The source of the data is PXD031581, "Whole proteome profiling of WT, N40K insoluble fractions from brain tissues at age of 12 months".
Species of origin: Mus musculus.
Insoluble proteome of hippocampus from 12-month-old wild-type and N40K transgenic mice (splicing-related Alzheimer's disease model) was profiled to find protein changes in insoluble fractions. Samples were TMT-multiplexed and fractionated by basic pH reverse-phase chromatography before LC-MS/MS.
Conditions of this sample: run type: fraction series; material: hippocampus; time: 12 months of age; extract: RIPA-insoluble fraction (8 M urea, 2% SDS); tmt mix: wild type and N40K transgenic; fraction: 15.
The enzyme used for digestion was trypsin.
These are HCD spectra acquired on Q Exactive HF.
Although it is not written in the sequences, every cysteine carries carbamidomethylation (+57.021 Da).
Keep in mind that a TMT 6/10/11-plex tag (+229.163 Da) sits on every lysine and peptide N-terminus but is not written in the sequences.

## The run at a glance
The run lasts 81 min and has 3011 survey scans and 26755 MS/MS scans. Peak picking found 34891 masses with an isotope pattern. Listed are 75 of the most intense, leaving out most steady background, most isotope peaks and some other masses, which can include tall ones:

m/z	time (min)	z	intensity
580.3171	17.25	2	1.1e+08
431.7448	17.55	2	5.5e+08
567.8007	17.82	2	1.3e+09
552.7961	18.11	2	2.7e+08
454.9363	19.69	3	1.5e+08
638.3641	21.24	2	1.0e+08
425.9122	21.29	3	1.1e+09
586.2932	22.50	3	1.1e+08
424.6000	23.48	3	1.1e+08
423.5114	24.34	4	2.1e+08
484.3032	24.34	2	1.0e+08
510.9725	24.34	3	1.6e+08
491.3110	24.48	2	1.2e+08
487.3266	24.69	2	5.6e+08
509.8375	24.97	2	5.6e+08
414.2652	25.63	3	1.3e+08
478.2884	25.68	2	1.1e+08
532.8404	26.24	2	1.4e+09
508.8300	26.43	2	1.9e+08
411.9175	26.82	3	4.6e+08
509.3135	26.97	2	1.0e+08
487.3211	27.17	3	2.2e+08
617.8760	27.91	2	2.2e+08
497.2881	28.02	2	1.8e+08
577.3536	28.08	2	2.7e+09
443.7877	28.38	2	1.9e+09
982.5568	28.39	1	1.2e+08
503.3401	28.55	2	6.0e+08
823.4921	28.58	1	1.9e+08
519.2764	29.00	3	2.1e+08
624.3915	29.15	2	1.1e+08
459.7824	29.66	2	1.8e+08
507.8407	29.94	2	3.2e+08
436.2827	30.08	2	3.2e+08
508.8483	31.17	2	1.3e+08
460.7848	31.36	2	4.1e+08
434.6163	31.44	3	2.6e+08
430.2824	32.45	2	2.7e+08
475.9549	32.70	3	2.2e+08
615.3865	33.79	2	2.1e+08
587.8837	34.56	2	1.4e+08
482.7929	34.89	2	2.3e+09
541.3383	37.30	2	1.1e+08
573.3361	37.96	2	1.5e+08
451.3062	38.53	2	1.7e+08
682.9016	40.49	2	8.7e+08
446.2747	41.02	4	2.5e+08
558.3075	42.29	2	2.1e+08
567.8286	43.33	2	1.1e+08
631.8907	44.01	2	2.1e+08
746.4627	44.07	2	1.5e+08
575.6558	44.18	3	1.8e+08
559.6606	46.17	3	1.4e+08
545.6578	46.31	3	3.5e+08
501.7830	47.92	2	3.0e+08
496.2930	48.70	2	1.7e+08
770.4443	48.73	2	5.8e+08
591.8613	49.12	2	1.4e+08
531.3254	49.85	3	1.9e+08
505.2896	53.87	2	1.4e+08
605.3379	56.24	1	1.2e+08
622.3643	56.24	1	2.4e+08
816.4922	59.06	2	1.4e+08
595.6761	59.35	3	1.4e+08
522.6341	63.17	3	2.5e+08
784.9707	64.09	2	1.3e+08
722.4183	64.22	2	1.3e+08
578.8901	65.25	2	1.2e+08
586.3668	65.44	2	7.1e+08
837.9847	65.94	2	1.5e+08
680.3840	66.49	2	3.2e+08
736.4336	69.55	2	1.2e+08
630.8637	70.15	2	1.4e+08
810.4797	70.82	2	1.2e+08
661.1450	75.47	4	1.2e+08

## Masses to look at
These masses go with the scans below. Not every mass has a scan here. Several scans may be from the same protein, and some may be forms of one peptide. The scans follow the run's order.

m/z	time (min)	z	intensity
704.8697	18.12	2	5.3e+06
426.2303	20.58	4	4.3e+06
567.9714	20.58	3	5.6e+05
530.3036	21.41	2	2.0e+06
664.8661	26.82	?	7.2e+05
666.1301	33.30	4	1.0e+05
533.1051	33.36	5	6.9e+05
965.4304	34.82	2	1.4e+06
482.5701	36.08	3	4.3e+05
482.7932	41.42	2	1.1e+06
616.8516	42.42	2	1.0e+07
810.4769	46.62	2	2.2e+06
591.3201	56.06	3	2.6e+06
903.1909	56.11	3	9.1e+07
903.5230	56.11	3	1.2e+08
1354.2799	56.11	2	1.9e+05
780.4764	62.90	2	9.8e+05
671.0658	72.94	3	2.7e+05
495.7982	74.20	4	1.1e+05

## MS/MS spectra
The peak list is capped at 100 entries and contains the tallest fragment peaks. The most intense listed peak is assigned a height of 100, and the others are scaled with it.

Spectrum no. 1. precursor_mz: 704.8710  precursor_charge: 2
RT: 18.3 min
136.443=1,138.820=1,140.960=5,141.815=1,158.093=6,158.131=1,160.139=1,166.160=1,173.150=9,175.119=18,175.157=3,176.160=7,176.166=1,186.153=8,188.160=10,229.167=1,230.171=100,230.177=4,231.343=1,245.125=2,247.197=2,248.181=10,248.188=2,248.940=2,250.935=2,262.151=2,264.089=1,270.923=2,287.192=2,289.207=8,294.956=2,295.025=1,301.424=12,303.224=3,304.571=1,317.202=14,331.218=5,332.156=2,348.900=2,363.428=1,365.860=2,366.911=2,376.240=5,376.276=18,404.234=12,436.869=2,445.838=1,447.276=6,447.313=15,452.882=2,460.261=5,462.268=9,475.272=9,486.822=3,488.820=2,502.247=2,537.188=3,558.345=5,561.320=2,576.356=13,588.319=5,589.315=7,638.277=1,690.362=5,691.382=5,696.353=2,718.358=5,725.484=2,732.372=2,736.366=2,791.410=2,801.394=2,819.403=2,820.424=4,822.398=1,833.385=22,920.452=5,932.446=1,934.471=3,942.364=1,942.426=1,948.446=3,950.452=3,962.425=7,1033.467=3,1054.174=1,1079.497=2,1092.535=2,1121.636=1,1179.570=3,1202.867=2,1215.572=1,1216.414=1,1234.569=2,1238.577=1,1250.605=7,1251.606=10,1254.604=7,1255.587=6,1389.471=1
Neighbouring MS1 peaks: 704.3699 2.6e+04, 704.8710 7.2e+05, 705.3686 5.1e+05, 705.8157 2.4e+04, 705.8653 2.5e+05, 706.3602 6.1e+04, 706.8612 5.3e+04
Putative peptide: SSANEDEAK
Match probability: 99%
From: Synapsin-2 (Syn2, Q64332)
Interpreted peaks: [(376.276, "y1"), (447.313, "y2"), (576.356, "y3"), (691.382, "y4"), (820.424, "y5"), (934.471, "y6"), (1092.535, "y8"), (317.202, "b1"), (404.234, "b2"), (475.272, "b3"), (589.315, "b4"), (718.358, "b5"), (833.385, "b6"), (962.425, "b7"), (1033.467, "b8"), (558.345, "y3-H2O"), (289.207, "a1"), (376.240, "a2"), (447.276, "a3"), (561.320, "a4"), (690.362, "a5"), (696.353, "precursor-NH3++"), (230.171, "tag ion")]

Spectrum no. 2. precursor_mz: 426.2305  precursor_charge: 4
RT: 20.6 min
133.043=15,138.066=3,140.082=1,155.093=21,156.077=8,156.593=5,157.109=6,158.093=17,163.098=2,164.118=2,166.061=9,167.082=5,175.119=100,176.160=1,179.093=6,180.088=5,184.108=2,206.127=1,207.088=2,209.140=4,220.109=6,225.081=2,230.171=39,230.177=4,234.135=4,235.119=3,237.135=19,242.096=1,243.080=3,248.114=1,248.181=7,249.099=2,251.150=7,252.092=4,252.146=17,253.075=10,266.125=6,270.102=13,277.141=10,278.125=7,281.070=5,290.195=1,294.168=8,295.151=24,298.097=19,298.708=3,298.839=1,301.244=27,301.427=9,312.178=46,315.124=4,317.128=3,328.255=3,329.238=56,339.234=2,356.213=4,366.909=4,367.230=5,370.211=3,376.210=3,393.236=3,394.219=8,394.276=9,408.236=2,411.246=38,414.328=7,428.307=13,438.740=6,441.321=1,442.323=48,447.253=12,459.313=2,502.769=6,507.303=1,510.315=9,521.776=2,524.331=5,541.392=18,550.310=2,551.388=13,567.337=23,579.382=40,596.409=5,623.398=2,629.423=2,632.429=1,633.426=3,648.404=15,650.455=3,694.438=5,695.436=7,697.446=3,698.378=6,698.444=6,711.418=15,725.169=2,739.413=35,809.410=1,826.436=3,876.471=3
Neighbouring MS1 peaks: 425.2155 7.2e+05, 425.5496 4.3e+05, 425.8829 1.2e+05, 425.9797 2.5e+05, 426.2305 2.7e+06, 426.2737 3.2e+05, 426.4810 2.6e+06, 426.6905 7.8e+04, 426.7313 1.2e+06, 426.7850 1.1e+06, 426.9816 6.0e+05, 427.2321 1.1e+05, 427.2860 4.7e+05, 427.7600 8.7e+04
Putative peptide: VLHCHQMGVVHR
Match probability: 99%
From: Calcium/calmodulin-dependent protein kinase type II subunit alpha (Camk2a, P11798) (or a close relative)
Interpreted peaks: [(175.119, "y1"), (312.178, "y2"), (156.593, "y2++"), (411.246, "y3"), (206.127, "y3++"), (510.315, "y4"), (567.337, "y5"), (698.378, "y6"), (826.436, "y7"), (329.238, "b1"), (442.323, "b2"), (579.382, "b3"), (290.195, "b3++"), (739.413, "b4"), (370.211, "b4++"), (876.471, "b5"), (438.740, "b5++"), (502.769, "b6++"), (157.109, "y1-H2O"), (158.093, "y1-NH3"), (294.168, "y2-H2O"), (295.151, "y2-NH3"), (393.236, "y3-H2O"), (394.219, "y3-NH3"), (550.310, "y5-NH3"), (809.410, "y7-NH3"), (301.244, "a1"), (414.328, "a2"), (551.388, "a3"), (711.418, "a4"), (209.140, "VH-CO internal"), (237.135, "VH internal"), (251.150, "LH internal"), (266.125, "HQ internal"), (270.102, "HC-CO internal"), (298.097, "HC internal"), (317.128, "QMG internal"), (133.043, "immonium C(cam)"), (230.171, "tag ion")]

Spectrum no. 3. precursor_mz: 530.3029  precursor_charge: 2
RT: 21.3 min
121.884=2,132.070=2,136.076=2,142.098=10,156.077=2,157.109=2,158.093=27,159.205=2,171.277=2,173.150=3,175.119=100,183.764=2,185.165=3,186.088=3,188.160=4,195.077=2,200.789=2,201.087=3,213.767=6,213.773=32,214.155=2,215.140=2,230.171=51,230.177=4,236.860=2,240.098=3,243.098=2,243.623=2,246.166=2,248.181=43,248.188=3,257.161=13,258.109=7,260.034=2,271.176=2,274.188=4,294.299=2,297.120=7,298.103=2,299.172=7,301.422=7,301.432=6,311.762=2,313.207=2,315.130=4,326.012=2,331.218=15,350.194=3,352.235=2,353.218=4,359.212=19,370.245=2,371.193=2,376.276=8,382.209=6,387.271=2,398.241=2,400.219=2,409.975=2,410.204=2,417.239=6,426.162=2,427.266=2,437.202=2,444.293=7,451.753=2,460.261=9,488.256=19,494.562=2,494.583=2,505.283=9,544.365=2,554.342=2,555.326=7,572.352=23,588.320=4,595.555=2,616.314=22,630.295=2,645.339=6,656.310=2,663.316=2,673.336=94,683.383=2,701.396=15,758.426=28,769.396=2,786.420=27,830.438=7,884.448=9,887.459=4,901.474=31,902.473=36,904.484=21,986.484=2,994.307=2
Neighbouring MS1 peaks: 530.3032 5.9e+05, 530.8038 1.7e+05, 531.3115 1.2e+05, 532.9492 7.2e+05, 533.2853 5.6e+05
Putative peptide: EEQGLVR
Match probability: 99%
From: rRNA-processing protein UTP23 homolog (Utp23, Q9CX11)
Interpreted peaks: [(175.119, "y1"), (274.188, "y2"), (387.271, "y3"), (444.293, "y4"), (572.352, "y5"), (701.396, "y6"), (359.212, "b1"), (488.256, "b2"), (616.314, "b3"), (673.336, "b4"), (786.420, "b5"), (157.109, "y1-H2O"), (158.093, "y1-NH3"), (257.161, "y2-NH3"), (370.245, "y3-NH3"), (427.266, "y4-NH3"), (555.326, "y5-NH3"), (683.383, "y6-H2O"), (656.310, "b4-NH3"), (769.396, "b5-NH3"), (331.218, "a1"), (460.261, "a2"), (588.320, "a3"), (645.339, "a4"), (758.426, "a5"), (186.088, "QG internal"), (240.098, "EQ-H2O internal"), (258.109, "EQ internal"), (297.120, "EQG-H2O internal"), (299.172, "QGL internal"), (315.130, "EQG internal"), (398.241, "QGLV internal"), (230.171, "tag ion")]

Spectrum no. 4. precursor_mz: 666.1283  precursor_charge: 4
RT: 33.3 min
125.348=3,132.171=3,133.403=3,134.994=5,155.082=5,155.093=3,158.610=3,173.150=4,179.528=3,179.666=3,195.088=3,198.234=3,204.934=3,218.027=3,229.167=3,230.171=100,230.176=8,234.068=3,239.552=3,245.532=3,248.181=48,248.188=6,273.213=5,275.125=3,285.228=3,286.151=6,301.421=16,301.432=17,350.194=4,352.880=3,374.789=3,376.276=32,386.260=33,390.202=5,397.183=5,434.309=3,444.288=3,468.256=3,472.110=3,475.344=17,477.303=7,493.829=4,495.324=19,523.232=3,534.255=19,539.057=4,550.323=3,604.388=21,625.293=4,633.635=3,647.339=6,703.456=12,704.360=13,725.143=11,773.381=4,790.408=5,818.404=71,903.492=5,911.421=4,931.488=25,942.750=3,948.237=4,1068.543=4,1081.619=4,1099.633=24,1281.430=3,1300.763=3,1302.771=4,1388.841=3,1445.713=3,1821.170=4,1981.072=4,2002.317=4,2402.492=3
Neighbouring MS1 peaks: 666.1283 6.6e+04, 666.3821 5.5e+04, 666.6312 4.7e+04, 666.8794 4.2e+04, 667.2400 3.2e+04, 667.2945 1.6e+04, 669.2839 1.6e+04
Putative peptide: CGSLGNIHHKPGGGQVEVK
Match probability: 99%
From: Microtubule-associated protein tau (Mapt, P10637)
Interpreted peaks: [(376.276, "y1"), (475.344, "y2"), (604.388, "y3"), (703.456, "y4"), (1099.633, "y9"), (550.323, "y9++"), (390.202, "b1"), (534.255, "b3"), (647.339, "b4"), (704.360, "b5"), (818.404, "b6"), (931.488, "b7"), (1068.543, "b8"), (1081.619, "y9-H2O"), (790.408, "a6"), (903.492, "a7"), (397.183, "PGGGQ internal"), (230.171, "tag ion")]

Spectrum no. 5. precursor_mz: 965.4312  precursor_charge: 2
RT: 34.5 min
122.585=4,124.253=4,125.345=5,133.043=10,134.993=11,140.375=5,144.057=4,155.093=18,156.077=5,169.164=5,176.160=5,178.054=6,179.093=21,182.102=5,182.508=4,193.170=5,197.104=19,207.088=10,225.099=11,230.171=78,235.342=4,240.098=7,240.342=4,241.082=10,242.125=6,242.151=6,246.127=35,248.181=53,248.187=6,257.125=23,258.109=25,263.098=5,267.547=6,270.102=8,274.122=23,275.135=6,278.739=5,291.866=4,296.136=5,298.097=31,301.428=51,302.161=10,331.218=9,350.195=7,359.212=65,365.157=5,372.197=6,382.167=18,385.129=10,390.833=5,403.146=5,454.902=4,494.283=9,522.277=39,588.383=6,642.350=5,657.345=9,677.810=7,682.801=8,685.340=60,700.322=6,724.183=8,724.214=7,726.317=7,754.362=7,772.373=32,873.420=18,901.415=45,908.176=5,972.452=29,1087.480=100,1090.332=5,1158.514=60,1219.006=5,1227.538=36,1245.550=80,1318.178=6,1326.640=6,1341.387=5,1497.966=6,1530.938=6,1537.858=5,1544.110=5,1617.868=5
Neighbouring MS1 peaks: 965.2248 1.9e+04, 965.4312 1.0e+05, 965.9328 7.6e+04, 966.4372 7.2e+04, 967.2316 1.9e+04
Putative peptide: EYYSEADASHCIQQ
Match probability: 99%
From: Calcium/calmodulin-dependent protein kinase type II subunit alpha (Camk2a, P11798) (or a close relative)
Interpreted peaks: [(275.135, "y2"), (359.212, "b1"), (522.277, "b2"), (685.340, "b3"), (772.373, "b4"), (901.415, "b5"), (972.452, "b6"), (1087.480, "b7"), (1158.514, "b8"), (1245.550, "b9"), (257.125, "y2-H2O"), (258.109, "y2-NH3"), (754.362, "b4-H2O"), (1227.538, "b9-H2O"), (682.801, "b10-H2O++"), (331.218, "a1"), (494.283, "a2"), (657.345, "a3"), (873.420, "a5"), (197.104, "SH-CO internal"), (207.088, "SH-H2O internal"), (225.099, "SH internal"), (242.151, "IQ internal"), (246.127, "CI-CO internal"), (270.102, "HC-CO internal"), (274.122, "CI internal"), (296.136, "ASH internal"), (298.097, "HC internal"), (385.129, "SHC internal"), (403.146, "SEAD internal"), (133.043, "immonium C(cam)"), (230.171, "tag ion")]

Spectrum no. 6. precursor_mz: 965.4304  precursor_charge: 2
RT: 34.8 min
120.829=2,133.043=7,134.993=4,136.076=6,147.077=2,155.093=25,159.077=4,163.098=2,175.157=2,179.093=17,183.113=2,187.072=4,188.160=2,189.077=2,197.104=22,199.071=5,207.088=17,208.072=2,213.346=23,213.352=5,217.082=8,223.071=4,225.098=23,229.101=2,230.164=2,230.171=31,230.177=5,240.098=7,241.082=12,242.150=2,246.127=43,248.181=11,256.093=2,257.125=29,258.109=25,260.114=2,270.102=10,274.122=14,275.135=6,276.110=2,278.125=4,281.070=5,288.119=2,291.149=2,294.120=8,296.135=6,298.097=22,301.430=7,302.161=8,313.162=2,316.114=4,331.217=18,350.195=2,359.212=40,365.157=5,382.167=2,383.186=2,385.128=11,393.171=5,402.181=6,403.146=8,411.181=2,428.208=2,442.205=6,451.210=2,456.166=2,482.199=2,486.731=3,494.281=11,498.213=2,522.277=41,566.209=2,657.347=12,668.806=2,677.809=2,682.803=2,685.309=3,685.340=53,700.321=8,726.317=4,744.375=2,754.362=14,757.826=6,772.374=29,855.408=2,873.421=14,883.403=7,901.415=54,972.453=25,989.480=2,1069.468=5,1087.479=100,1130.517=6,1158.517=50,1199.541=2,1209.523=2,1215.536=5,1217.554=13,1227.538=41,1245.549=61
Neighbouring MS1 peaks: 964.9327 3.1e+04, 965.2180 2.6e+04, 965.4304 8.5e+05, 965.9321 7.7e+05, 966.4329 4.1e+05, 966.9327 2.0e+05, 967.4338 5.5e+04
Same precursor as scan 5 and at about the same time. The peaks in common include scan 5's b3, b4, b5, b6, b7, b8, b9 and y2.
Putative peptide: EYYSEADASHCIQQ
Match probability: 99%
From: Calcium/calmodulin-dependent protein kinase type II subunit alpha (Camk2a, P11798) (or a close relative)
Interpreted peaks: [(147.077, "y1"), (275.135, "y2"), (685.309, "y5"), (359.212, "b1"), (522.277, "b2"), (685.340, "b3"), (772.374, "b4"), (901.415, "b5"), (972.453, "b6"), (1087.479, "b7"), (1158.517, "b8"), (1245.549, "b9"), (257.125, "y2-H2O"), (258.109, "y2-NH3"), (754.362, "b4-H2O"), (883.403, "b5-H2O"), (1069.468, "b7-H2O"), (1227.538, "b9-H2O"), (682.803, "b10-H2O++"), (331.217, "a1"), (494.281, "a2"), (657.347, "a3"), (744.375, "a4"), (873.421, "a5"), (1130.517, "a8"), (1217.554, "a9"), (159.077, "AS internal"), (187.072, "AD internal"), (197.104, "SH-CO internal"), (199.071, "SE-H2O internal"), (207.088, "SH-H2O internal"), (217.082, "SE internal"), (225.098, "SH internal"), (242.150, "IQ internal"), (246.127, "CI-CO internal"), (270.102, "HC-CO internal"), (274.122, "CI internal"), (278.125, "ASH-H2O internal"), (288.119, "SEA internal"), (296.135, "ASH internal"), (298.097, "HC internal"), (316.114, "EAD internal"), (385.128, "SHC internal"), (402.181, "CIQ internal"), (403.146, "SEAD internal"), (411.181, "HCI internal"), (456.166, "ASHC internal"), (498.213, "SHCI internal"), (133.043, "immonium C(cam)"), (136.076, "immonium Y"), (230.171, "tag ion")]

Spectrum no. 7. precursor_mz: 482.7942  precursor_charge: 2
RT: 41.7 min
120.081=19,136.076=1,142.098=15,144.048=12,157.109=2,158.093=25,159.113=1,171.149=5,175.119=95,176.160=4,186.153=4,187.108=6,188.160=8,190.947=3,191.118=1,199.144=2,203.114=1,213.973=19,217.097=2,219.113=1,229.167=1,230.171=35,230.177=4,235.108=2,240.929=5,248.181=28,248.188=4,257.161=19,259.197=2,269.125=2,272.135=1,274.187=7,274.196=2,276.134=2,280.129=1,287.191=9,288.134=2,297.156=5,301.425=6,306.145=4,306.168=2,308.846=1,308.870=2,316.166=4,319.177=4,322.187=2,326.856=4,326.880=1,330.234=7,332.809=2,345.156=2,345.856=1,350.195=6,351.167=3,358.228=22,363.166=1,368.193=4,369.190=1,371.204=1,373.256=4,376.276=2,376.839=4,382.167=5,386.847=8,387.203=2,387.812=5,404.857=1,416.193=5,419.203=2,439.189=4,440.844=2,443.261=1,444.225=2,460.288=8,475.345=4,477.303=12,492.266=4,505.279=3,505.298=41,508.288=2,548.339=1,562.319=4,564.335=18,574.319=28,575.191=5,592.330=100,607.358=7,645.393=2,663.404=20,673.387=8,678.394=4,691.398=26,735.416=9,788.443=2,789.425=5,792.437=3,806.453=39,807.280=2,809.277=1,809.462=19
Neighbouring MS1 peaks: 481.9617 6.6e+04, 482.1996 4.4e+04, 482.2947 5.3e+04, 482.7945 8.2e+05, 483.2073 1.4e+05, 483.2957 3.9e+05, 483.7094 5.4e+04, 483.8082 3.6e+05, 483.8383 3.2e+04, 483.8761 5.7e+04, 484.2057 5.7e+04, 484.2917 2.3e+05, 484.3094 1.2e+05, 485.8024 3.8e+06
Putative peptide: GAFSVVR
Match probability: 99%
From: Calcium/calmodulin-dependent protein kinase type II subunit alpha (Camk2a, P11798) (or a close relative)
Interpreted peaks: [(175.119, "y1"), (274.187, "y2"), (373.256, "y3"), (460.288, "y4"), (607.358, "y5"), (678.394, "y6"), (287.191, "b1"), (358.228, "b2"), (505.298, "b3"), (592.330, "b4"), (691.398, "b5"), (157.109, "y1-H2O"), (158.093, "y1-NH3"), (257.161, "y2-NH3"), (443.261, "y4-NH3"), (574.319, "b4-H2O"), (673.387, "b5-H2O"), (259.197, "a1"), (330.234, "a2"), (477.303, "a3"), (564.335, "a4"), (663.404, "a5"), (159.113, "SV-CO internal"), (171.149, "VV-CO internal"), (187.108, "SV internal"), (191.118, "AF-CO internal"), (199.144, "VV internal"), (217.097, "FS-H2O internal"), (219.113, "AF internal"), (235.108, "FS internal"), (288.134, "AFS-H2O internal"), (306.145, "AFS internal"), (120.081, "immonium F"), (230.171, "tag ion")]

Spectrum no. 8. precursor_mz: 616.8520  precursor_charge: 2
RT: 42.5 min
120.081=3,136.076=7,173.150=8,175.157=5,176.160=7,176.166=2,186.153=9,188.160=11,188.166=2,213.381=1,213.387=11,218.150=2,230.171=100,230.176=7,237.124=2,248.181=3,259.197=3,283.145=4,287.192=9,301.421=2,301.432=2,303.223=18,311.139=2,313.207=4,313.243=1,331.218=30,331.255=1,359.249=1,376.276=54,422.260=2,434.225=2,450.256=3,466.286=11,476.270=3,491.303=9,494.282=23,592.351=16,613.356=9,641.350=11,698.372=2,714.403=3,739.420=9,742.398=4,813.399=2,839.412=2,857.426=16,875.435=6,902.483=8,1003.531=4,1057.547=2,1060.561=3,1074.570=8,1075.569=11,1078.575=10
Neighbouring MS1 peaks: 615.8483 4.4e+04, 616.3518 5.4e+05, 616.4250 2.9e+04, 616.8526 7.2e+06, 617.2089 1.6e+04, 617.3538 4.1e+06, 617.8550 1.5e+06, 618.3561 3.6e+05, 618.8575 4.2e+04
Putative peptide: TAPADGDK
Match probability: 25%
Could also be: another sequence or form (75%)
From: Zinc finger and BTB domain-containing protein 8A (Zbtb8a, Q9CWH1), if the peptide is right
Interpreted peaks: [(376.276, "y1"), (491.303, "y2"), (902.483, "y7"), (331.218, "b1"), (742.398, "b6"), (857.426, "b7"), (359.249, "y1-NH3"), (839.412, "b7-H2O"), (303.223, "a1"), (714.403, "a6"), (230.171, "tag ion")]

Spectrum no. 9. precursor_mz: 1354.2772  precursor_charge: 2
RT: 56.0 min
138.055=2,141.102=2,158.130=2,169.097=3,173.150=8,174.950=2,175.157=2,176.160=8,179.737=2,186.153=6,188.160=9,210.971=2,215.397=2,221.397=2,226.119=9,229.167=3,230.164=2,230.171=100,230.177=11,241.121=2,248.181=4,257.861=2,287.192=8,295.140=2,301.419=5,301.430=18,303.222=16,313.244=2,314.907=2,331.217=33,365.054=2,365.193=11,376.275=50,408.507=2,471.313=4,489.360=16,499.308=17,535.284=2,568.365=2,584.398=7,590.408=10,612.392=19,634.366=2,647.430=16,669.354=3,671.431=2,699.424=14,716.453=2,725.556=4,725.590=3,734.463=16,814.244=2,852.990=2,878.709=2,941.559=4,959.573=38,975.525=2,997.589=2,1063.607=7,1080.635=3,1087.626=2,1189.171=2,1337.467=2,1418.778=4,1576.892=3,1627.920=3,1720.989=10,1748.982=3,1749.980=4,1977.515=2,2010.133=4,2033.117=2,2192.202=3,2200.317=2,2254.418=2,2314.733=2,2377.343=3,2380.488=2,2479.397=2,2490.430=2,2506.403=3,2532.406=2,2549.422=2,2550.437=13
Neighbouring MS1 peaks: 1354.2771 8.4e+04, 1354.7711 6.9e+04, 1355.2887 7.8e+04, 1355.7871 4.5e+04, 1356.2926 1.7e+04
Putative peptide: TPALSPQRPLTTQQPQSGTLK
Match probability: 99%
From: Synapsin-2 (Syn2, Q64332)
Interpreted peaks: [(376.275, "y1"), (489.360, "y2"), (590.408, "y3"), (647.430, "y4"), (734.463, "y5"), (959.573, "y7"), (1087.626, "y8"), (1627.920, "y13"), (2377.343, "y20"), (1189.171, "y20++"), (331.217, "b1"), (499.308, "b3"), (612.392, "b4"), (699.424, "b5"), (1080.635, "b8"), (1748.982, "b14"), (716.453, "y5-H2O"), (941.559, "y7-H2O"), (1063.607, "b8-NH3"), (303.222, "a1"), (471.313, "a3"), (584.398, "a4"), (671.431, "a5"), (1720.989, "a14"), (141.102, "PA-CO internal"), (169.097, "PA internal"), (226.119, "PQ internal"), (669.354, "PLTTQQ internal"), (230.171, "tag ion"), (1749.980, "b14 M+1")]

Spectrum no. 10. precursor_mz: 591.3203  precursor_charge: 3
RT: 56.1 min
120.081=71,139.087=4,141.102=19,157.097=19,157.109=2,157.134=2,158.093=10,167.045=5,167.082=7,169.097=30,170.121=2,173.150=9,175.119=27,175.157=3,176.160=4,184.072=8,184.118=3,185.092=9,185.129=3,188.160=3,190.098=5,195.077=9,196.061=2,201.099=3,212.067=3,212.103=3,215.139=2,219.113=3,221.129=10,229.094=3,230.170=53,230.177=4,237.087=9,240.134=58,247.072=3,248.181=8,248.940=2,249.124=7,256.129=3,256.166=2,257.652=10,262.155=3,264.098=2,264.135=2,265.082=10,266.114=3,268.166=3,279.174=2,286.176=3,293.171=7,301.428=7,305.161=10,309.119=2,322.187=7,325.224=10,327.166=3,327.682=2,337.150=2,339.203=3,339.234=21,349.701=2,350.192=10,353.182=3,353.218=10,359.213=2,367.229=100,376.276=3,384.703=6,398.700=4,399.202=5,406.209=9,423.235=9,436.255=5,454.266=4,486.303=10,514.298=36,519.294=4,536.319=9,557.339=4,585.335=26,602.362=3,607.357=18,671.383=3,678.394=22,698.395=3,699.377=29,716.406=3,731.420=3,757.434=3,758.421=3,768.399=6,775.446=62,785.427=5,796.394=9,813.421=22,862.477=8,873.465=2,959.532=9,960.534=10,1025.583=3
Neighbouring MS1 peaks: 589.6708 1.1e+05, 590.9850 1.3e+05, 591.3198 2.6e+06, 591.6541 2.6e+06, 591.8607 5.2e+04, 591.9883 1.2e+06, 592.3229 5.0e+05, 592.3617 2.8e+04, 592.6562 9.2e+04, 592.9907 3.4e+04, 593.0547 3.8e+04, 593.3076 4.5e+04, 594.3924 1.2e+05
Putative peptide: HFANNPSPAALTFR
Match probability: 99%
From: SH3-containing GRB2-like protein 3-interacting protein 1 (Sgip1, Q8VD37)
Interpreted peaks: [(175.119, "y1"), (322.187, "y2"), (423.235, "y3"), (536.319, "y4"), (607.357, "y5"), (678.394, "y6"), (775.446, "y7"), (862.477, "y8"), (959.532, "y9"), (367.229, "b1"), (184.118, "b1++"), (514.298, "b2"), (257.652, "b2++"), (585.335, "b3"), (293.171, "b3++"), (699.377, "b4"), (350.192, "b4++"), (813.421, "b5"), (157.109, "y1-H2O"), (158.093, "y1-NH3"), (305.161, "y2-NH3"), (406.209, "y3-NH3"), (519.294, "y4-NH3"), (757.434, "y7-H2O"), (758.421, "y7-NH3"), (796.394, "b5-NH3"), (398.700, "b5-NH3++"), (339.234, "a1"), (486.303, "a2"), (557.339, "a3"), (671.383, "a4"), (785.427, "a5"), (141.102, "PA-CO internal"), (157.097, "PS-CO internal"), (157.134, "AL-CO internal"), (167.082, "PS-H2O internal"), (169.097, "PA internal"), (185.092, "PS internal"), (185.129, "AL internal"), (201.099, "NN-CO internal"), (212.103, "NP internal"), (215.139, "LT internal"), (219.113, "FA internal"), (221.129, "TF-CO internal"), (229.094, "NN internal"), (240.134, "PAA internal"), (249.124, "TF internal"), (256.129, "SPA internal"), (256.166, "AAL internal"), (268.166, "ALT-H2O internal"), (286.176, "ALT internal"), (327.166, "SPAA internal"), (353.182, "PSPA internal"), (353.218, "PAAL internal"), (454.266, "PAALT internal"), (120.081, "immonium F"), (230.170, "tag ion"), (960.534, "y9 M+1")]

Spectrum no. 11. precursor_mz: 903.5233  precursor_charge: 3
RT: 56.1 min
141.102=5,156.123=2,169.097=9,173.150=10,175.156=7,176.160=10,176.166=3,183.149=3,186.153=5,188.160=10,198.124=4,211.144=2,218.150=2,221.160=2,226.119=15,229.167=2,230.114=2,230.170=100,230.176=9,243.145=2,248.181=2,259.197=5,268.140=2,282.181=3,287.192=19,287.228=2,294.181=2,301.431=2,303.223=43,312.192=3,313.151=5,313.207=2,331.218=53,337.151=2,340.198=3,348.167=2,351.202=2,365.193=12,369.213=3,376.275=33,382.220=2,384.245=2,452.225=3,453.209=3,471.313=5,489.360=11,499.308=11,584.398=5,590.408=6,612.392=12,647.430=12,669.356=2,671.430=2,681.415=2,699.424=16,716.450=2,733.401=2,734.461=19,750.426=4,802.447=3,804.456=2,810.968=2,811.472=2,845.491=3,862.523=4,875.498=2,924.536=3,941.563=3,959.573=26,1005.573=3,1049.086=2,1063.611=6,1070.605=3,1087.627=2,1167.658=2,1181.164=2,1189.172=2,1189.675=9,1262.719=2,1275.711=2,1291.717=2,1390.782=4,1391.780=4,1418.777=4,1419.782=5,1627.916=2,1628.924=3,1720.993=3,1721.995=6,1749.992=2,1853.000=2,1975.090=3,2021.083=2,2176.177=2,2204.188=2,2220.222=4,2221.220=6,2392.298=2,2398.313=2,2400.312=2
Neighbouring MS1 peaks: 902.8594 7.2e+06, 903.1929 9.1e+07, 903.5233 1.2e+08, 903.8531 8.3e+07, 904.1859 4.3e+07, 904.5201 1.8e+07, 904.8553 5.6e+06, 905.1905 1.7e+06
Against scan 9, the neutral mass is about 1.01 Da heavier. Shared peaks include scan 9's b5, y1, y2, y3, y4, y5, y7 and y8. Moved by the same mass, divided by the ion's charge: that scan's b14 to 1749.992, y13 to 1628.924, y20++ to 1189.675.
Putative peptide: TPALSPQRPLTTQ[Deamidated]QPQSGTLK
Match probability: 65%
Could also be: TPALSPQRPLTTQQ[Deamidated]PQSGTLK (20%); TPALSPQRPLTTQQPQSGTLK as its M+1 isotope (10%)
From: Synapsin-2 (Syn2, Q64332)
Interpreted peaks for the first candidate: [(376.275, "y1"), (489.360, "y2"), (590.408, "y3"), (647.430, "y4"), (734.461, "y5"), (862.523, "y6"), (959.573, "y7"), (1087.627, "y8"), (1418.777, "y11"), (1628.924, "y13"), (1005.573, "y16++"), (1049.086, "y17++"), (1189.675, "y20++"), (331.218, "b1"), (499.308, "b3"), (612.392, "b4"), (699.424, "b5"), (924.536, "b7"), (811.472, "b13++"), (1749.992, "b14"), (875.498, "b14++"), (1975.090, "b16"), (2220.222, "b19"), (287.192, "y3-NH3++"), (716.450, "y5-H2O"), (845.491, "y6-NH3"), (941.563, "y7-H2O"), (1070.605, "y8-NH3"), (1181.164, "y20-NH3++"), (681.415, "b5-H2O"), (1063.611, "b8-NH3"), (802.447, "b13-H2O++"), (303.223, "a1"), (471.313, "a3"), (584.398, "a4"), (671.430, "a5"), (141.102, "PA-CO internal"), (169.097, "PA internal"), (183.149, "PL-CO internal"), (198.124, "PQ-CO internal"), (211.144, "PL internal"), (226.119, "PQ internal"), (282.181, "PAL internal"), (294.181, "PLT-H2O internal"), (312.192, "PLT internal"), (313.151, "SPQ internal"), (369.213, "PALS internal"), (382.220, "PQR internal"), (230.170, "tag ion"), (1419.782, "y11 M+1"), (2221.220, "b19 M+1")]

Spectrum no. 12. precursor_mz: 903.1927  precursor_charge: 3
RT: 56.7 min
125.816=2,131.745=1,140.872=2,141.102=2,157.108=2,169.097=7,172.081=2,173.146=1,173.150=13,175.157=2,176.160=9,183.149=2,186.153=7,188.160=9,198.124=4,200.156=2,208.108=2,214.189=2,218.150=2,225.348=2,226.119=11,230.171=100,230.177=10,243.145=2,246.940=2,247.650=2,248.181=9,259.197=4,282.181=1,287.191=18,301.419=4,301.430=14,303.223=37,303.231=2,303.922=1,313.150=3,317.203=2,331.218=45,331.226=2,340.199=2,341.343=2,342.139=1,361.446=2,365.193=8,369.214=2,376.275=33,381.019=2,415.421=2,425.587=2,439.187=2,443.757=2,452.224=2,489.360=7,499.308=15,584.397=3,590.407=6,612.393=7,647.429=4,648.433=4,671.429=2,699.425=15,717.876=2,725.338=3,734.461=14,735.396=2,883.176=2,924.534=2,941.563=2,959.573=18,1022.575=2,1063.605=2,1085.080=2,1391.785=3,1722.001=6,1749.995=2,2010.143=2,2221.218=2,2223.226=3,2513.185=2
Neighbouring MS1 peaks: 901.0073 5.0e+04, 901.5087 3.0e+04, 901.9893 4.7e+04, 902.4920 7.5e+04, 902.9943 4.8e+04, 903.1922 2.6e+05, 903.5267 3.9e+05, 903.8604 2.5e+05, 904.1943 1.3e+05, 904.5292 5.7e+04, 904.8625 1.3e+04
Same neutral mass as scan 9, in a different charge state. Recurring here: that scan's b4, b5, y1, y2, y3, y4, y5 and y7.
Putative peptide: TPALSPQRPLTTQQPQSGTLK
Match probability: 99%
From: Synapsin-2 (Syn2, Q64332)
Interpreted peaks: [(376.275, "y1"), (489.360, "y2"), (590.407, "y3"), (647.429, "y4"), (734.461, "y5"), (959.573, "y7"), (331.218, "b1"), (499.308, "b3"), (612.393, "b4"), (699.425, "b5"), (924.534, "b7"), (287.191, "y3-NH3++"), (941.563, "y7-H2O"), (1063.605, "b8-NH3"), (303.223, "a1"), (584.397, "a4"), (671.429, "a5"), (141.102, "PA-CO internal"), (169.097, "PA internal"), (198.124, "PQ-CO internal"), (226.119, "PQ internal"), (282.181, "PAL internal"), (313.150, "SPQ internal"), (369.214, "PALS internal"), (230.171, "tag ion")]

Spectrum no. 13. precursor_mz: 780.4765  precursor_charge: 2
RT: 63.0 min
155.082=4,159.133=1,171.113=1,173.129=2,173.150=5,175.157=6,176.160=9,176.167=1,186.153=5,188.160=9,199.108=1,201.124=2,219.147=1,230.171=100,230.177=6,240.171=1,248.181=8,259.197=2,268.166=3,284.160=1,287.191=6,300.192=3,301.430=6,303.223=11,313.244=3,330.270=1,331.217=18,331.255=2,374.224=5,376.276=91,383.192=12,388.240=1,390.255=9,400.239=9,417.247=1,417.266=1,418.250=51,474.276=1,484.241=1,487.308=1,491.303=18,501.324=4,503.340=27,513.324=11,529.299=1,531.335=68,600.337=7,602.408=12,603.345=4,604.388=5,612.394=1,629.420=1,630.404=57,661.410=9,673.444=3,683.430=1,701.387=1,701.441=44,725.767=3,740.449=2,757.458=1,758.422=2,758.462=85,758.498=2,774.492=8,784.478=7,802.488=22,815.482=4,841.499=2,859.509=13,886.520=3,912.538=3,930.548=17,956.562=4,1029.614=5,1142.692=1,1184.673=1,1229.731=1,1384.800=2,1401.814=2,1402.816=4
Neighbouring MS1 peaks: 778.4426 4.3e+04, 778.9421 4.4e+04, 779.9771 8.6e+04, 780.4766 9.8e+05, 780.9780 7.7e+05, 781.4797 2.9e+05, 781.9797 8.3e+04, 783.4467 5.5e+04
Putative peptide: TSLVATPGIDK
Match probability: 99%
From: Protein HID1 (Hid1, Q8R1F6)
Interpreted peaks: [(376.276, "y1"), (491.303, "y2"), (604.388, "y3"), (661.410, "y4"), (758.462, "y5"), (859.509, "y6"), (930.548, "y7"), (1029.614, "y8"), (1142.692, "y9"), (1229.731, "y10"), (331.217, "b1"), (418.250, "b2"), (531.335, "b3"), (630.404, "b4"), (701.441, "b5"), (802.488, "b6"), (956.562, "b8"), (1184.673, "b10"), (474.276, "y2-NH3"), (740.449, "y5-H2O"), (841.499, "y6-H2O"), (912.538, "y7-H2O"), (400.239, "b2-H2O"), (513.324, "b3-H2O"), (612.394, "b4-H2O"), (683.430, "b5-H2O"), (784.478, "b6-H2O"), (303.223, "a1"), (390.255, "a2"), (503.340, "a3"), (602.408, "a4"), (673.444, "a5"), (774.492, "a6"), (155.082, "PG internal"), (171.113, "VA internal"), (173.129, "SL-CO internal"), (199.108, "TP internal"), (201.124, "SL internal"), (268.166, "PGI internal"), (300.192, "SLV internal"), (383.192, "PGID internal"), (230.171, "tag ion")]

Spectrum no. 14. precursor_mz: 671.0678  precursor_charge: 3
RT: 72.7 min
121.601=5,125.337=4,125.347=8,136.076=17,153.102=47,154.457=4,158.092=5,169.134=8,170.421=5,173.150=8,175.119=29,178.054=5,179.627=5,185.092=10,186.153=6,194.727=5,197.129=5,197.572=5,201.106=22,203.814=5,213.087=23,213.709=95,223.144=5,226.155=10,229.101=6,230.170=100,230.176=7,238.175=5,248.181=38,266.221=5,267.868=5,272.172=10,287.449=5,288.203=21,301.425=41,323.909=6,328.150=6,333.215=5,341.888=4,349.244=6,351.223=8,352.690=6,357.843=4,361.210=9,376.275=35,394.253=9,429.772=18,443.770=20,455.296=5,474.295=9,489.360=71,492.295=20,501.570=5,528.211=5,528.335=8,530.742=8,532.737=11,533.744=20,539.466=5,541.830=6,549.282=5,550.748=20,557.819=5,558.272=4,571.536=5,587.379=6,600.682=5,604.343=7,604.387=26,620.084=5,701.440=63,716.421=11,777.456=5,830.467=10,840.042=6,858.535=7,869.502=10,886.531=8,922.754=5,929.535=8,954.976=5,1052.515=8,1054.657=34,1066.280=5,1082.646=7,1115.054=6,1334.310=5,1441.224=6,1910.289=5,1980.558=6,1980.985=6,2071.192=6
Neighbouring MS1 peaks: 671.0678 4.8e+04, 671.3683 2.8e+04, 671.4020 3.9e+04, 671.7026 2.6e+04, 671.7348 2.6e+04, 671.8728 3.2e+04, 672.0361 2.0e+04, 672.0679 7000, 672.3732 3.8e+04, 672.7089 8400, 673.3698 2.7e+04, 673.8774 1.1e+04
Putative peptide: SRLQTAPVPMPDLK
Match probability: 99%
From: Microtubule-associated protein tau (Mapt, P10637)
Interpreted peaks: [(376.275, "y1"), (489.360, "y2"), (604.387, "y3"), (701.440, "y4"), (351.223, "y4++"), (929.535, "y6"), (886.531, "b6"), (443.770, "b6++"), (492.295, "b7++"), (1082.646, "b8"), (541.830, "b8++"), (455.296, "b2-H2O"), (869.502, "b6-NH3"), (858.535, "a6"), (1054.657, "a8"), (230.170, "tag ion")]

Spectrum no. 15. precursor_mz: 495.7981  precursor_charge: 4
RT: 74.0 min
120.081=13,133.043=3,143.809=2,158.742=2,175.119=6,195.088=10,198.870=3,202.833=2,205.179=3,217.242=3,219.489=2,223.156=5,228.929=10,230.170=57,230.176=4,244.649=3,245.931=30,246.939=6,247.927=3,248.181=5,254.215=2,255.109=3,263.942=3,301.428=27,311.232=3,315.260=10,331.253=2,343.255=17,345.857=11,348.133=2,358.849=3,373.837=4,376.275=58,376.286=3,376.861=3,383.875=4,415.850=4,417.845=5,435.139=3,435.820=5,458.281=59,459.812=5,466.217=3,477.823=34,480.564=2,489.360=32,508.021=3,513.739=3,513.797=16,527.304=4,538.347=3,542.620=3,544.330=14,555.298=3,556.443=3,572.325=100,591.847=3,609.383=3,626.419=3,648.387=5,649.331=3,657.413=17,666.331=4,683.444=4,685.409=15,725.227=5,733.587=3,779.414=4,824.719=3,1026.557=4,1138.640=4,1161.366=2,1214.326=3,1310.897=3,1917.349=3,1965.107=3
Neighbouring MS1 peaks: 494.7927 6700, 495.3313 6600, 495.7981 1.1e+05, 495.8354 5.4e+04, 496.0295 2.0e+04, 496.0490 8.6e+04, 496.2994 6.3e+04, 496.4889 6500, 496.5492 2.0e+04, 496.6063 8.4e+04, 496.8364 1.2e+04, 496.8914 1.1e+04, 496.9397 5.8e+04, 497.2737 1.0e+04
Putative peptide: LDNILLDRDGHIK
Match probability: 99%
From: Protein kinase C theta type (Prkcq, Q02111)
Interpreted peaks: [(376.275, "y1"), (489.360, "y2"), (626.419, "y3"), (683.444, "y4"), (648.387, "y9++"), (343.255, "b1"), (458.281, "b2"), (572.325, "b3"), (685.409, "b4"), (555.298, "b3-NH3"), (315.260, "a1"), (544.330, "a3"), (657.413, "a4"), (195.088, "GH internal"), (466.217, "RDGH internal"), (230.170, "tag ion")]

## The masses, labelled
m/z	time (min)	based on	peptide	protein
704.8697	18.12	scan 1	SSANEDEAK	Syn2
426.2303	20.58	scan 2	VLHCHQMGVVHR	Camk2a (or a close relative)
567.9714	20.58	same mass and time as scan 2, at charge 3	VLHCHQMGVVHR	Camk2a (or a close relative)
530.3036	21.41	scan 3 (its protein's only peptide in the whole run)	EEQGLVR	Utp23 (rests on one peptide)
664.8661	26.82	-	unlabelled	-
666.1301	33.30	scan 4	CGSLGNIHHKPGGGQVEVK	Mapt
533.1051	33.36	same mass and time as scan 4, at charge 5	CGSLGNIHHKPGGGQVEVK	Mapt
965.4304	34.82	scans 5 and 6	EYYSEADASHCIQQ	Camk2a (or a close relative)
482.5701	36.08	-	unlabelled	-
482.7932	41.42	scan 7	GAFSVVR	Camk2a (or a close relative)
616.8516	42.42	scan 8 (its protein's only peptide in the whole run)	TAPADGDK (only a guess)	Zbtb8a, if the peptide is right (rests on one peptide)
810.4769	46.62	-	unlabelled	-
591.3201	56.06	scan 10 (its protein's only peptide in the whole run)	HFANNPSPAALTFR	Sgip1 (rests on one peptide)
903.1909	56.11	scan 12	TPALSPQRPLTTQQPQSGTLK	Syn2
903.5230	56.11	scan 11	TPALSPQRPLTTQ[Deamidated]QPQSGTLK (modification uncertain)	Syn2
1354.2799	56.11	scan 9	TPALSPQRPLTTQQPQSGTLK	Syn2
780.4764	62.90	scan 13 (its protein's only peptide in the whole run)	TSLVATPGIDK	Hid1 (rests on one peptide)
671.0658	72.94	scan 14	SRLQTAPVPMPDLK	Mapt
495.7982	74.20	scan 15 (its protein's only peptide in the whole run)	LDNILLDRDGHIK	Prkcq (rests on one peptide)

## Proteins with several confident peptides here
- Scans 1, 9, 11 and 12: 2 peptides of Synapsin-2 (Syn2, Q64332). These scans cover residues 422-442 and 561-569 of its 586 residues.
- Scans 2, 5, 6 and 7: 3 peptides of Calcium/calmodulin-dependent protein kinase type II subunit alpha (Camk2a, P11798). These scans cover residues 22-28, 105-118 and 123-134 of its 478 residues. Each could also come from a close relative.
- Scans 4 and 14: 2 peptides of Microtubule-associated protein tau (Mapt, P10637). These scans cover residues 533-546 and 614-632 of its 733 residues.